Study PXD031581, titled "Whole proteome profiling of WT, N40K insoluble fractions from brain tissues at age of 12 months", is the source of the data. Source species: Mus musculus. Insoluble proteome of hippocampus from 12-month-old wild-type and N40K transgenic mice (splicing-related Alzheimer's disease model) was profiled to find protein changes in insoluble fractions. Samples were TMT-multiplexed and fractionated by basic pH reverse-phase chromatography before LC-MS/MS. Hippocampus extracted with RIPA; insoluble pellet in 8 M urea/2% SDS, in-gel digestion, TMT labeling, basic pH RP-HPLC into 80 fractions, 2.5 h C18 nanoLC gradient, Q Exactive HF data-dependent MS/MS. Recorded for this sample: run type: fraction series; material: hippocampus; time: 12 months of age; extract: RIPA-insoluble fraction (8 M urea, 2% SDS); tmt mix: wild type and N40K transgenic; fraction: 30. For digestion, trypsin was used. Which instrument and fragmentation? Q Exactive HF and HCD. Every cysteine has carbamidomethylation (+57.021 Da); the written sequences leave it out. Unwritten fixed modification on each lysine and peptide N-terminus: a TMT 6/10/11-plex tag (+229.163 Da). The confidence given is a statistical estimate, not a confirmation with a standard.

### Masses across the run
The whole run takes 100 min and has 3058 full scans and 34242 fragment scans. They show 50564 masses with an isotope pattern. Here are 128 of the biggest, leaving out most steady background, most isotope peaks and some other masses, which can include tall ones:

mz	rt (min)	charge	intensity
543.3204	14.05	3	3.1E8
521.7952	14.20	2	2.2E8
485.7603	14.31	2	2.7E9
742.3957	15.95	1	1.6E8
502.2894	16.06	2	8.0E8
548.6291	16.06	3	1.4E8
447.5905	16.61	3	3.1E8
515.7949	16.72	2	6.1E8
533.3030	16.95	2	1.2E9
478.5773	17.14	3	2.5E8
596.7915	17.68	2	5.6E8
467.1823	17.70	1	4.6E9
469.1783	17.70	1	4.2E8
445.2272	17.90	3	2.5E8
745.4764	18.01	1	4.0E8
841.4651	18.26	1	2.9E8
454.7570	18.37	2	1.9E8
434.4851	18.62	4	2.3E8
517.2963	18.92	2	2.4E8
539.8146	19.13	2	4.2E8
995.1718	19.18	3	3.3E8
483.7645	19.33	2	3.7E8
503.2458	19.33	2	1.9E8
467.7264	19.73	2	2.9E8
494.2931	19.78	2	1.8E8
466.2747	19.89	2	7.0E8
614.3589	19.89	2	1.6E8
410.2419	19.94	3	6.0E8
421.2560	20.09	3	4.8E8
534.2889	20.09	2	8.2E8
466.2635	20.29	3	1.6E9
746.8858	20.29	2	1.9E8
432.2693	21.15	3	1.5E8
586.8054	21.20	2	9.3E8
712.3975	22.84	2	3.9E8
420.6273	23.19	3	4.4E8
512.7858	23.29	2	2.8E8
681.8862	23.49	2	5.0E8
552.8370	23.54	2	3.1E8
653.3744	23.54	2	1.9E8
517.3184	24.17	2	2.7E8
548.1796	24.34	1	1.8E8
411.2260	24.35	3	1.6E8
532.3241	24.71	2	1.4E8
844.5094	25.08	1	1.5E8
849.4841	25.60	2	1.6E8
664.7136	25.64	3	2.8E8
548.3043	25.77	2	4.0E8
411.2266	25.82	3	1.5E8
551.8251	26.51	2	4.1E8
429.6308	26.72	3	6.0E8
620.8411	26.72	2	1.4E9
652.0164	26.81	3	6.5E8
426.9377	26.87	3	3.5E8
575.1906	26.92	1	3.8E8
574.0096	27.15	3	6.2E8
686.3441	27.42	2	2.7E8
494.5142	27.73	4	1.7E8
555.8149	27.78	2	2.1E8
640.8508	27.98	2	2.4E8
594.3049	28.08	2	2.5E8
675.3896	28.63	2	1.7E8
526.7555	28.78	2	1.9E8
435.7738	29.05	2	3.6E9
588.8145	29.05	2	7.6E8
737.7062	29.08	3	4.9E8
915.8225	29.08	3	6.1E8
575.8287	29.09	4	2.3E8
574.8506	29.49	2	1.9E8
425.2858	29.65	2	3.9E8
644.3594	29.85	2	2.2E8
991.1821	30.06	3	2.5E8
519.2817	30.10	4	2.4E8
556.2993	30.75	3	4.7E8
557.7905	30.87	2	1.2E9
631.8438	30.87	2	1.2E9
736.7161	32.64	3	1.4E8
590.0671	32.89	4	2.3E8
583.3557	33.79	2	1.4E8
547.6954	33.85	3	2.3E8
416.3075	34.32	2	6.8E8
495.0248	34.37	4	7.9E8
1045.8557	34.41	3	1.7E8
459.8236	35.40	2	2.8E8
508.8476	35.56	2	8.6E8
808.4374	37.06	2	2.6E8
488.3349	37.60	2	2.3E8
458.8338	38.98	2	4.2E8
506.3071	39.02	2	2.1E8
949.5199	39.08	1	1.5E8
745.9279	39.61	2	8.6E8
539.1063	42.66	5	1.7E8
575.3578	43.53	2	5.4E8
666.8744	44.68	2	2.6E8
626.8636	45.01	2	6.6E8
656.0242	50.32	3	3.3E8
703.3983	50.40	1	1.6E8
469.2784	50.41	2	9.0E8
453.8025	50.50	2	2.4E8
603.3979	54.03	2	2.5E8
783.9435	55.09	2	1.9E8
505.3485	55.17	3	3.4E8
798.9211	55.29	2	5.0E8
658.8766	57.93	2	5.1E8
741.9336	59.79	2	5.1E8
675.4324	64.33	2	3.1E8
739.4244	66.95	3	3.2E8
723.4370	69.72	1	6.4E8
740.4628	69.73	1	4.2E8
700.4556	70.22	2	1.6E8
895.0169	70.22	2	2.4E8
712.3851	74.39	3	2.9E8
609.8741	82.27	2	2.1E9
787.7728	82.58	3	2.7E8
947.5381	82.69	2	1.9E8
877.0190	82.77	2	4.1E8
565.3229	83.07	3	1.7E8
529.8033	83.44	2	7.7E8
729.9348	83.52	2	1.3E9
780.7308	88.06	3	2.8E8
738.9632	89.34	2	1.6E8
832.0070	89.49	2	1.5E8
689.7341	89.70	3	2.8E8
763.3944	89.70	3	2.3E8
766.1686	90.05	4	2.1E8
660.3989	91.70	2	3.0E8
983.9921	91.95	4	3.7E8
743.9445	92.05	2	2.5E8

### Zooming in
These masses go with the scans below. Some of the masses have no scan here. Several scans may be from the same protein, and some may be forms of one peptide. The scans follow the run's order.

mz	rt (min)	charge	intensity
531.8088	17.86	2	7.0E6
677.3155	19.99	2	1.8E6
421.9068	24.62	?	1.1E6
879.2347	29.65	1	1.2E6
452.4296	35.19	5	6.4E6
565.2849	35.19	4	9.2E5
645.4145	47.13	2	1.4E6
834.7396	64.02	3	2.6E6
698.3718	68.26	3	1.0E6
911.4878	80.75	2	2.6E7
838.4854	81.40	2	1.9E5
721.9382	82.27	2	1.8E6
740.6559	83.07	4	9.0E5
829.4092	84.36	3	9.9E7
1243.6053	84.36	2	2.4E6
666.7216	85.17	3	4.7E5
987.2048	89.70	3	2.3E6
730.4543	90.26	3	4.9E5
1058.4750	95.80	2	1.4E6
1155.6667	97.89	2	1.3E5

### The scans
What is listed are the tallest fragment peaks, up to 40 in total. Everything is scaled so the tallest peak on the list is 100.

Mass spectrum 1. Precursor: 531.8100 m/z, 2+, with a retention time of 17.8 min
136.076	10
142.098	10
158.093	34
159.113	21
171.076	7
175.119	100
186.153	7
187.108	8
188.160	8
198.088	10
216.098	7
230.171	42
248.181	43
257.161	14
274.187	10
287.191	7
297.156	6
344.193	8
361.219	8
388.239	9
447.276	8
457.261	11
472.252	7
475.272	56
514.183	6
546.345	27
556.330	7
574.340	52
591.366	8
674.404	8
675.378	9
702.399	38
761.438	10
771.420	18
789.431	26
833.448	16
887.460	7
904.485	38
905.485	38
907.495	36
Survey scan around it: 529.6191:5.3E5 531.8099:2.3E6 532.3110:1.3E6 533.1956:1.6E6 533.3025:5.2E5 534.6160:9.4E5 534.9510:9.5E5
Proposed peptides:
#1 GTSVQSVR [very strong]
Peaks accounted for: 158.093 is y1-NH3 | 159.113 is internal-SV-CO | 175.119 is y1 | 187.108 is internal-SV | 198.088 is internal-QS-H2O | 216.098 is internal-QS | 230.171 is intact tag | 257.161 is y2-NH3 | 274.187 is y2 | 287.191 is b1 | 344.193 is y3-NH3 | 361.219 is y3 | 388.239 is b2 | 447.276 is a3 | 457.261 is b3-H2O | 472.252 is y4-NH3 | 475.272 is b3 | 546.345 is a4 | 556.330 is b4-H2O | 574.340 is b4 | 674.404 is a5 | 675.378 is y6 | 702.399 is b5 | 761.438 is a6 | 771.420 is b6-H2O | 789.431 is b6

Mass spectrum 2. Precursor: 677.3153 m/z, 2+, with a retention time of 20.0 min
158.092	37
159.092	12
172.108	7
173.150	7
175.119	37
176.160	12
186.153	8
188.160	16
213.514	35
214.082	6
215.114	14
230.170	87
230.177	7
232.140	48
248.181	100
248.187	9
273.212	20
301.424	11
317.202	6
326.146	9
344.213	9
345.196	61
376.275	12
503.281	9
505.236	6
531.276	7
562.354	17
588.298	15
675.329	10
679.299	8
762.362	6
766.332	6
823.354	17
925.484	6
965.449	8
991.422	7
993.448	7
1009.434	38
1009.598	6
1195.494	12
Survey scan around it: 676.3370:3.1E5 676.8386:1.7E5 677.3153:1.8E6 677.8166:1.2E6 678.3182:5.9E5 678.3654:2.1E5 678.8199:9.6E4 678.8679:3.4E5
Proposed peptides:
#1 DWGSSSGSQ(deam)GR [very strong]
Peaks accounted for: 158.092 is y1-NH3 | 159.092 is W immonium | 175.119 is y1 | 215.114 is y2-NH3 | 230.170 is intact tag | 232.140 is y2 | 317.202 is a1 | 345.196 is b1 | 503.281 is a2 | 505.236 is y5 | 531.276 is b2 | 588.298 is b3 | 675.329 is b4 | 679.299 is y7 | 762.362 is b5 | 766.332 is y8 | 823.354 is y9 | 965.449 is a8 | 991.422 is y10-H2O | 993.448 is b8 | 1009.434 is y10

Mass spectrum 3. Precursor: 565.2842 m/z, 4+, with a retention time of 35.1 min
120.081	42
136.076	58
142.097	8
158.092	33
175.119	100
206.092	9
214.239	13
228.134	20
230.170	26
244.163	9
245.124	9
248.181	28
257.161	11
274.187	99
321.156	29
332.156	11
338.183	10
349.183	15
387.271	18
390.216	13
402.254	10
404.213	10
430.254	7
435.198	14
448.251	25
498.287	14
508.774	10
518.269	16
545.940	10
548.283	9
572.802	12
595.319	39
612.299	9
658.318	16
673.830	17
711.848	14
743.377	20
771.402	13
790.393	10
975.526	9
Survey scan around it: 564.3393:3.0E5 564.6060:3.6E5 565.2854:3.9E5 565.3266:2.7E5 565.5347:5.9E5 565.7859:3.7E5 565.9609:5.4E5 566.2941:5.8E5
Proposed peptides:
#1 REYEIDGRDYHFVSSR [strong]
Peaks accounted for: 120.081 is F immonium | 136.076 is Y immonium | 158.092 is y1-NH3 | 175.119 is y1 | 230.170 is intact tag | 245.124 is y2-NH3 | 332.156 is y3-NH3 | 349.183 is y3 | 404.213 is b4²⁺ | 435.198 is internal-RDY | 448.251 is y4 | 498.287 is b2-NH3 | 518.269 is b6²⁺ | 595.319 is y5 | 612.299 is y10²⁺ | 673.830 is b9-NH3²⁺ | 790.393 is b4-NH3

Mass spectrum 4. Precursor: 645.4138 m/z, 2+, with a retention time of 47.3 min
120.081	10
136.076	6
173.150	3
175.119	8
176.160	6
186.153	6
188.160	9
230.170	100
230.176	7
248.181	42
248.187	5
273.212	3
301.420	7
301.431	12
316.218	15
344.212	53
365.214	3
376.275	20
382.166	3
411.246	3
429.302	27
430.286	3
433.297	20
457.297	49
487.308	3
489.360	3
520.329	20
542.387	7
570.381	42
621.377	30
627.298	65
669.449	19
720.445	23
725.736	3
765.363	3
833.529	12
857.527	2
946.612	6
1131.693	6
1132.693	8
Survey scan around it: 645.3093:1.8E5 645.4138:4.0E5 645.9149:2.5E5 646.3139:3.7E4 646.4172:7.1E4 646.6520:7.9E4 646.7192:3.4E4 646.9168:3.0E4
Proposed peptides:
#1 NLLVTSGK [very strong]
Peaks accounted for: 230.170 is intact tag | 316.218 is a1 | 344.212 is b1 | 376.275 is y1 | 429.302 is a2 | 433.297 is y2 | 457.297 is b2 | 520.329 is y3 | 542.387 is a3 | 570.381 is b3 | 621.377 is y4 | 669.449 is b4 | 720.445 is y5 | 833.529 is y6 | 857.527 is b6 | 946.612 is y7

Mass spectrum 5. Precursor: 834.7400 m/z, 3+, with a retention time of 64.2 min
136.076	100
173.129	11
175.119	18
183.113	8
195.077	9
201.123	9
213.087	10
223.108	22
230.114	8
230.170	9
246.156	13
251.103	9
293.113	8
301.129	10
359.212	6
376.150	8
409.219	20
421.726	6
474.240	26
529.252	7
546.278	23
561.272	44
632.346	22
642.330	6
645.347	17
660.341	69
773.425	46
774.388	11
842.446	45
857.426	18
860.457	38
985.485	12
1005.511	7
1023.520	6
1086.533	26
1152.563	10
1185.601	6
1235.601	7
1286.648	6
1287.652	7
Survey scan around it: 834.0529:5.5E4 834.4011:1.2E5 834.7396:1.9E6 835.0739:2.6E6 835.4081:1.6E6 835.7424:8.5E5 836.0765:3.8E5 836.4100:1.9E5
Proposed peptides:
#1 EDSVLSYETVTQM(ox)EVHYAR [very strong]
Peaks accounted for: 136.076 is Y immonium | 173.129 is internal-LS-CO | 175.119 is y1 | 183.113 is internal-LS-H2O | 201.123 is internal-LS | 223.108 is internal-SY-CO | 230.114 is internal-TQ | 230.170 is intact tag | 246.156 is y2 | 251.103 is internal-SY | 293.113 is internal-YE | 301.129 is internal-HY | 359.212 is b1 | 409.219 is y3 | 474.240 is b2 | 529.252 is y4-NH3 | 546.278 is y4 | 561.272 is b3 | 632.346 is a4 | 642.330 is b4-H2O | 645.347 is y5 | 660.341 is b4 | 773.425 is b5 | 774.388 is y6 | 842.446 is b6-H2O | 857.426 is y7-CH4SO | 860.457 is b6 | 985.485 is y8-CH4SO | 1005.511 is b7-H2O | 1023.520 is b7 | 1086.533 is y9-CH4SO | 1152.563 is b8 | 1185.601 is y10-CH4SO | 1235.601 is b9-H2O | 1286.648 is y11-CH4SO | 1287.652 is y11-CH4SO M+1

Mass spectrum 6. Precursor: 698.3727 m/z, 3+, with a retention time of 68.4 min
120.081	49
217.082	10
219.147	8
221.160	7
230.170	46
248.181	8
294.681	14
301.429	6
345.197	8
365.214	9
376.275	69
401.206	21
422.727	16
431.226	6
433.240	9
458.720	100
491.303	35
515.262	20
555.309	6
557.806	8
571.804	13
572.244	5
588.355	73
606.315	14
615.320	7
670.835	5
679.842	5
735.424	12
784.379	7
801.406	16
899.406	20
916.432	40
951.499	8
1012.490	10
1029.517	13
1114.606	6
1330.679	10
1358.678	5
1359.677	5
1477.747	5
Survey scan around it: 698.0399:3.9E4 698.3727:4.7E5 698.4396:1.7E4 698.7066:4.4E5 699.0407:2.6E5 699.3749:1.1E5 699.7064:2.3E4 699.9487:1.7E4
Proposed peptides:
#1 DRANDDLLSEFPDK [very strong]
Peaks accounted for: 120.081 is F immonium | 217.082 is internal-SE | 230.170 is intact tag | 294.681 is y3²⁺ | 345.197 is b1 | 376.275 is y1 | 401.206 is b5²⁺ | 458.720 is b6²⁺ | 491.303 is y2 | 515.262 is b7²⁺ | 555.309 is b3-NH3 | 571.804 is b8²⁺ | 588.355 is y3 | 606.315 is b9-H2O²⁺ | 615.320 is b9²⁺ | 670.835 is b10-H2O²⁺ | 679.842 is b10²⁺ | 735.424 is y4 | 784.379 is b5-NH3 | 801.406 is b5 | 899.406 is b6-NH3 | 916.432 is b6 | 951.499 is y6 | 1012.490 is b7-NH3 | 1029.517 is b7 | 1330.679 is a10 | 1358.678 is b10 | 1359.677 is b10 M+1

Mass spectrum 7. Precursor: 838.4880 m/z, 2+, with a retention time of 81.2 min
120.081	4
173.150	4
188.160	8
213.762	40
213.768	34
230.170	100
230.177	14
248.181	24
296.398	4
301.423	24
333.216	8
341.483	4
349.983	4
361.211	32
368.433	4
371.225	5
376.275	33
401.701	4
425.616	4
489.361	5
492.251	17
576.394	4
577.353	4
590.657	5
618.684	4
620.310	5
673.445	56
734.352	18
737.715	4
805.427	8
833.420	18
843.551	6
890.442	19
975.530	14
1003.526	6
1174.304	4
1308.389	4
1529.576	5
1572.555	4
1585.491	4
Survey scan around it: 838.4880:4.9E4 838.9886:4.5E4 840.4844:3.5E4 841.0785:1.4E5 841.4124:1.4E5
Proposed peptides:
#1 MMQGGVGIPSIK [very strong]
Peaks accounted for: 230.170 is intact tag | 333.216 is a1 | 361.211 is b1 | 376.275 is y1 | 489.361 is y2 | 492.251 is b2 | 576.394 is y3 | 620.310 is b3 | 673.445 is y4 | 734.352 is b5 | 805.427 is a6 | 833.420 is b6 | 843.551 is y6 | 890.442 is b7 | 975.530 is a8 | 1003.526 is b8

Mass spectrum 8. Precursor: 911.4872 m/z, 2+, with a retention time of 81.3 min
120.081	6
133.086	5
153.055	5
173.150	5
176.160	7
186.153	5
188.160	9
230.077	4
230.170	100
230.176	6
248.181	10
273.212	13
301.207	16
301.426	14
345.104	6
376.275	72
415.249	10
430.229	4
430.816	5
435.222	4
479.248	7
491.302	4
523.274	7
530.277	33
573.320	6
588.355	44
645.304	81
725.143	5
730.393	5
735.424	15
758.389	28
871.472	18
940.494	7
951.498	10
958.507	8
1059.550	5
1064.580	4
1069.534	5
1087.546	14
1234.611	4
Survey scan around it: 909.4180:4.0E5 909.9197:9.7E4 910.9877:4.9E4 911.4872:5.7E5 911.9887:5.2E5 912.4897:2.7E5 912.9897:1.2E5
Relative to scan 6, this peptide measures about 271.14 Da lighter. Recurring here: that scan's y1, y2, y3, y4 and y6. Moved by the same mass: that scan's b5 to 530.277 (b3 here), b6 to 645.304 (b4 here), b7 to 758.389 (b5 here), b10 to 1087.546 (b8 here).
Proposed peptides:
#1 ANDDLLSEFPDK [very strong]
Peaks accounted for: 120.081 is F immonium | 230.077 is internal-ND | 230.170 is intact tag | 273.212 is a1 | 301.207 is b1 | 345.104 is internal-NDD | 376.275 is y1 | 415.249 is b2 | 491.302 is y2 | 530.277 is b3 | 588.355 is y3 | 645.304 is b4 | 730.393 is a5 | 735.424 is y4 | 758.389 is b5 | 871.472 is b6 | 940.494 is b7-H2O | 951.498 is y6 | 958.507 is b7 | 1059.550 is a8 | 1064.580 is y7 | 1069.534 is b8-H2O | 1087.546 is b8 | 1234.611 is b9

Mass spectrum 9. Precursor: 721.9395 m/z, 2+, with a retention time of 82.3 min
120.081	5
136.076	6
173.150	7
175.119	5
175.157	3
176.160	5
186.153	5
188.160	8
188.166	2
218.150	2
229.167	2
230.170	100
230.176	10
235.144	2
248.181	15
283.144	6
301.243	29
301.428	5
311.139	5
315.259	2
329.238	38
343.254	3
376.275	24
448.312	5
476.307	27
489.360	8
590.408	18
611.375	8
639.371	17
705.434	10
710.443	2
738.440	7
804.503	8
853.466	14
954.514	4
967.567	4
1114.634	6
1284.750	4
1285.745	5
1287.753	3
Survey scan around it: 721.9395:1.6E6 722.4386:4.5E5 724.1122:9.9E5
Proposed peptides:
#1 VFYVDTLK [very strong]
Peaks accounted for: 120.081 is F immonium | 136.076 is Y immonium | 230.170 is intact tag | 283.144 is internal-FY-CO | 301.243 is a1 | 311.139 is internal-FY | 329.238 is b1 | 376.275 is y1 | 448.312 is a2 | 476.307 is b2 | 489.360 is y2 | 590.408 is y3 | 611.375 is a3 | 639.371 is b3 | 705.434 is y4 | 710.443 is a4 | 738.440 is b4 | 804.503 is y5 | 853.466 is b5 | 954.514 is b6 | 967.567 is y6 | 1114.634 is y7

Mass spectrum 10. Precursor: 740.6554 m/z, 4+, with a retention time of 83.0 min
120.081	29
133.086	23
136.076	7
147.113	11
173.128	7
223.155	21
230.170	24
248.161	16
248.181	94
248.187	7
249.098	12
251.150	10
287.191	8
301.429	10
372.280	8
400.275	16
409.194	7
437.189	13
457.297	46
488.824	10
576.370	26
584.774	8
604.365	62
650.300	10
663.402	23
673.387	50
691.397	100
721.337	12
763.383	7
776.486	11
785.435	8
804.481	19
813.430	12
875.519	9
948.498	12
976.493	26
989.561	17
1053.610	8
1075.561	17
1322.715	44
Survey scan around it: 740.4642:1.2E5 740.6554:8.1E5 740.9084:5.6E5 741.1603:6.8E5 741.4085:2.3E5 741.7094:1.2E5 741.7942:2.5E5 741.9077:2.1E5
Proposed peptides:
#1 GLGFSIAGGVGNQHIPGDNSIYVTK [strong]
Peaks accounted for: 120.081 is F immonium | 136.076 is Y immonium | 223.155 is internal-HI-CO | 230.170 is intact tag | 251.150 is internal-HI | 287.191 is b1 | 372.280 is a2 | 400.275 is b2 | 437.189 is internal-GNQH | 457.297 is b3 | 576.370 is a4 | 604.365 is b4 | 663.402 is a5 | 673.387 is b5-H2O | 691.397 is b5 | 776.486 is a6 | 804.481 is b6 | 875.519 is b7 | 989.561 is b9 | 1053.610 is y7 | 1322.715 is y10

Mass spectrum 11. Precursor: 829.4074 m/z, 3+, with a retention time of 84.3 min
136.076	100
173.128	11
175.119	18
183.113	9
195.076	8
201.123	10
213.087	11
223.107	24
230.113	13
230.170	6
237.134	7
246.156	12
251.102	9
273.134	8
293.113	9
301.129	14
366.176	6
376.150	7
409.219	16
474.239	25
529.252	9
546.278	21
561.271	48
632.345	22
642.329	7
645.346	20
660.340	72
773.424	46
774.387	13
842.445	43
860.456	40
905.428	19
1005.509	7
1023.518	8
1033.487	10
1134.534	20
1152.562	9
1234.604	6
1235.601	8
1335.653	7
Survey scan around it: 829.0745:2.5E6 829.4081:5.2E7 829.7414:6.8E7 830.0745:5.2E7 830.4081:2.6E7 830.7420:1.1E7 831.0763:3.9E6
Against scan 5, the neutral mass is about 16.00 Da lighter. The peaks in common include that scan's b7, b8, y1, y2, y3, y4, y5 and y6.
Proposed peptides:
#1 EDSVLSYETVTQMEVHYAR [very strong]
Peaks accounted for: 136.076 is Y immonium | 173.128 is internal-LS-CO | 175.119 is y1 | 183.113 is internal-LS-H2O | 201.123 is internal-LS | 223.107 is internal-SY-CO | 230.113 is internal-TQ | 230.170 is intact tag | 237.134 is internal-VH | 246.156 is y2 | 251.102 is internal-SY | 273.134 is internal-HY-CO | 293.113 is internal-YE | 301.129 is internal-HY | 366.176 is internal-EVH | 409.219 is y3 | 474.239 is b2 | 529.252 is y4-NH3 | 546.278 is y4 | 561.271 is b3 | 632.345 is a4 | 642.329 is b4-H2O | 645.346 is y5 | 660.340 is b4 | 773.424 is b5 | 774.387 is y6 | 842.445 is b6-H2O | 860.456 is b6 | 905.428 is y7 | 1005.509 is b7-H2O | 1023.518 is b7 | 1033.487 is y8 | 1134.534 is y9 | 1152.562 is b8 | 1235.601 is b9-H2O

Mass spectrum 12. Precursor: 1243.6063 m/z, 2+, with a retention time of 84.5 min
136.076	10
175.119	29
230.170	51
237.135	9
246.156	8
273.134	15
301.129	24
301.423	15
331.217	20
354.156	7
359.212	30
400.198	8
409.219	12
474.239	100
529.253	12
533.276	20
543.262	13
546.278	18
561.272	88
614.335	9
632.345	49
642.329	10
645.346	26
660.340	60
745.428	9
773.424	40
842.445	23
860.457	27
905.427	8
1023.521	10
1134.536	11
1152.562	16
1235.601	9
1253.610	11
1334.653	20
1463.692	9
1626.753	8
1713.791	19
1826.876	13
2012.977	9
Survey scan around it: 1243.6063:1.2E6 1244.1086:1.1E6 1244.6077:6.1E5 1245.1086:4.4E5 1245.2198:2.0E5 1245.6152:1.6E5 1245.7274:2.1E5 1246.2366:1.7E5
The same neutral mass as scan 11, in a different charge state and at about the same time. The peaks in common include that scan's b8, y1, y2, y3, y4, y5, y7 and y9.
Proposed peptides:
#1 EDSVLSYETVTQMEVHYAR [very strong]
Peaks accounted for: 136.076 is Y immonium | 175.119 is y1 | 230.170 is intact tag | 237.135 is internal-VH | 246.156 is y2 | 273.134 is internal-HY-CO | 301.129 is internal-HY | 331.217 is a1 | 359.212 is b1 | 400.198 is internal-VHY | 409.219 is y3 | 474.239 is b2 | 529.253 is y4-NH3 | 533.276 is a3 | 543.262 is b3-H2O | 546.278 is y4 | 561.272 is b3 | 632.345 is a4 | 642.329 is b4-H2O | 645.346 is y5 | 660.340 is b4 | 745.428 is a5 | 773.424 is b5 | 842.445 is b6-H2O | 860.457 is b6 | 905.427 is y7 | 1023.521 is b7 | 1134.536 is y9 | 1152.562 is b8 | 1235.601 is b9-H2O | 1253.610 is b9 | 1334.653 is y11 | 1463.692 is y12 | 1626.753 is y13 | 1713.791 is y14 | 1826.876 is y15 | 2012.977 is y17

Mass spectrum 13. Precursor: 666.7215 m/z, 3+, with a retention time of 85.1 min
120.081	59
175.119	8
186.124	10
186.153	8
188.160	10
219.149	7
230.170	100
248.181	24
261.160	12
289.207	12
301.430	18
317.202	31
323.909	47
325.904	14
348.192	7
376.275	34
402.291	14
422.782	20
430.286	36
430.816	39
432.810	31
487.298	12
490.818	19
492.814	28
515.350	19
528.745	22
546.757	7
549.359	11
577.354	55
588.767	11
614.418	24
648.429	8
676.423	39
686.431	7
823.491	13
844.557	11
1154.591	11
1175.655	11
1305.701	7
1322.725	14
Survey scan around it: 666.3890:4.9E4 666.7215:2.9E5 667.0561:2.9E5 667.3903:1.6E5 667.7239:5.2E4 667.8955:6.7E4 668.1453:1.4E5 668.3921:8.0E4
Proposed peptides:
#1 SLFVFSEDNVVRK [very strong]
Peaks accounted for: 120.081 is F immonium | 230.170 is intact tag | 261.160 is internal-LF | 289.207 is a1 | 317.202 is b1 | 376.275 is y1 | 402.291 is a2 | 422.782 is y5²⁺ | 430.286 is b2 | 515.350 is y2-NH3 | 549.359 is a3 | 577.354 is b3 | 614.418 is y3-NH3 | 648.429 is a4 | 676.423 is b4 | 823.491 is b5 | 844.557 is y5 | 1154.591 is b8 | 1175.655 is y8 | 1305.701 is y9-NH3 | 1322.725 is y9

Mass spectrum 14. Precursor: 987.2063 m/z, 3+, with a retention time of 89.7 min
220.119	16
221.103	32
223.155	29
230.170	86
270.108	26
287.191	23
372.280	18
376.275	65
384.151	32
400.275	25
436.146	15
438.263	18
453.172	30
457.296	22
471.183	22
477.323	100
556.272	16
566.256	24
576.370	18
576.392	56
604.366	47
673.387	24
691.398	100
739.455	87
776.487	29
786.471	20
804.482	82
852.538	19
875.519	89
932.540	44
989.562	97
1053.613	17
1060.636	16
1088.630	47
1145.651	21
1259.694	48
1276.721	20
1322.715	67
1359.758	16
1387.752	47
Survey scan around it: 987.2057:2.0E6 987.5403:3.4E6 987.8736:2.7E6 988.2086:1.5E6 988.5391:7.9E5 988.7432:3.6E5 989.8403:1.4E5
The same neutral mass as scan 10, at another charge, but 7 min later. Recurring here: that scan's b3, b4, b5, b6, b7, b9, y7 and y10.
Proposed peptides:
#1 GLGFSIAGGVGNQHIPGDNSIYVTK [very strong]
Peaks accounted for: 230.170 is intact tag | 270.108 is internal-PGD | 287.191 is b1 | 372.280 is a2 | 376.275 is y1 | 384.151 is internal-PGDN | 400.275 is b2 | 457.296 is b3 | 471.183 is internal-PGDNS | 477.323 is y2 | 576.370 is a4 | 576.392 is y3 | 604.366 is b4 | 673.387 is b5-H2O | 691.398 is b5 | 739.455 is y4 | 776.487 is a6 | 786.471 is b6-H2O | 804.482 is b6 | 852.538 is y5 | 875.519 is b7 | 932.540 is b8 | 989.562 is b9 | 1053.613 is y7 | 1060.636 is a10 | 1088.630 is b10 | 1145.651 is b11 | 1259.694 is b12 | 1322.715 is y10 | 1359.758 is a13 | 1387.752 is b13

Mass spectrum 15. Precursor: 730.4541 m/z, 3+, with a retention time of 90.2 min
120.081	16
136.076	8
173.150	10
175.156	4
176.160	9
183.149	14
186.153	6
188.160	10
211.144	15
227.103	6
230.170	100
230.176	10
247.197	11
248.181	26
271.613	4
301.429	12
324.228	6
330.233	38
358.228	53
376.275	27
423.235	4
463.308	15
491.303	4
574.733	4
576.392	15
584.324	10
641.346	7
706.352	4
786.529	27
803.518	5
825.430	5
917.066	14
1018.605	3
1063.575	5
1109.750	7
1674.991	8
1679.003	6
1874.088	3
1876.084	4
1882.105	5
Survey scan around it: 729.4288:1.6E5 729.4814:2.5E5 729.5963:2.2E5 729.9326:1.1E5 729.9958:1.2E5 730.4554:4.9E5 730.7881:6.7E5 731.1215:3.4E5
Proposed peptides:
#1 QPEGPSVRPLLPILSK [very strong]
Peaks accounted for: 230.170 is intact tag | 324.228 is internal-PLL | 330.233 is a1 | 358.228 is b1 | 376.275 is y1 | 463.308 is y2 | 576.392 is y3 | 584.324 is b3 | 641.346 is b4 | 786.529 is y5 | 803.518 is y13²⁺ | 825.430 is b6 | 1063.575 is b8-NH3 | 1109.750 is y8

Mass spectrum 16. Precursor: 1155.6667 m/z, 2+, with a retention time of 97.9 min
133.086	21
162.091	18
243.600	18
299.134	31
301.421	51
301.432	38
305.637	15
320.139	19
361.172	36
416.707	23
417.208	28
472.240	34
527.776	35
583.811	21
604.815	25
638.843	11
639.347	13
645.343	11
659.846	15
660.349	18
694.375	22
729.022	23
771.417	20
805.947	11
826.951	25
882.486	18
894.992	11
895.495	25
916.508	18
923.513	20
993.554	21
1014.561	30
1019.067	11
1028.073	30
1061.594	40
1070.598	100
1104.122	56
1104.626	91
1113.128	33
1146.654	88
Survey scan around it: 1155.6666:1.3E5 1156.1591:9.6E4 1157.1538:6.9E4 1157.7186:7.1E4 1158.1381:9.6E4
Proposed peptides: none found

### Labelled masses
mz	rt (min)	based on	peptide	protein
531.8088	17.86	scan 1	GTSVQSVR	Dlg4 (or a close relative)
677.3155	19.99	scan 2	DWGSSSGSQ(deam)GR	Dlg4
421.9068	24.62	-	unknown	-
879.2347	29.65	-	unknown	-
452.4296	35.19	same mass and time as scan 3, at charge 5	REYEIDGRDYHFVSSR	Dlg4
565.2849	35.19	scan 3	REYEIDGRDYHFVSSR	Dlg4
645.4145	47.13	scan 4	NLLVTSGK	Wdr3
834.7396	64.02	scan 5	EDSVLSYETVTQM(ox)EVHYAR	Dlg4
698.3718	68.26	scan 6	DRANDDLLSEFPDK	Dlg4
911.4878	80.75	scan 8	ANDDLLSEFPDK	Dlg4
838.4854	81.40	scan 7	MMQGGVGIPSIK	Csnk1e
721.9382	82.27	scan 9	VFYVDTLK	Wdr3
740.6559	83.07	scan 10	GLGFSIAGGVGNQHIPGDNSIYVTK	Dlg4 (or a close relative)
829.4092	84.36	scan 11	EDSVLSYETVTQMEVHYAR	Dlg4
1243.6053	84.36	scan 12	EDSVLSYETVTQMEVHYAR	Dlg4
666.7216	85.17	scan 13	SLFVFSEDNVVRK	Cacna1b
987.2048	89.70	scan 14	GLGFSIAGGVGNQHIPGDNSIYVTK	Dlg4 (or a close relative)
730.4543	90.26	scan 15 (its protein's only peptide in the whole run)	QPEGPSVRPLLPILSK	Ap5z1 (rests on one peptide)
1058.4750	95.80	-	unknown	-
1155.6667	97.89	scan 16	unknown	-

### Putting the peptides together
- Scans 1, 2, 3, 5, 6, 8, 10, 11, 12 and 14: 7 peptides of Disks large homolog 4 (Dlg4, Q62108). These scans cover residues 169-193, 506-535, 545-558, 571-586 and 610-617 of its 724 residues. 2 of the peptides could also come from a close relative.
- Scans 4 and 9: 2 peptides of WD repeat-containing protein 3 (Wdr3, Q8BHB4). These scans cover residues 162-169 and 574-581 of its 942 residues.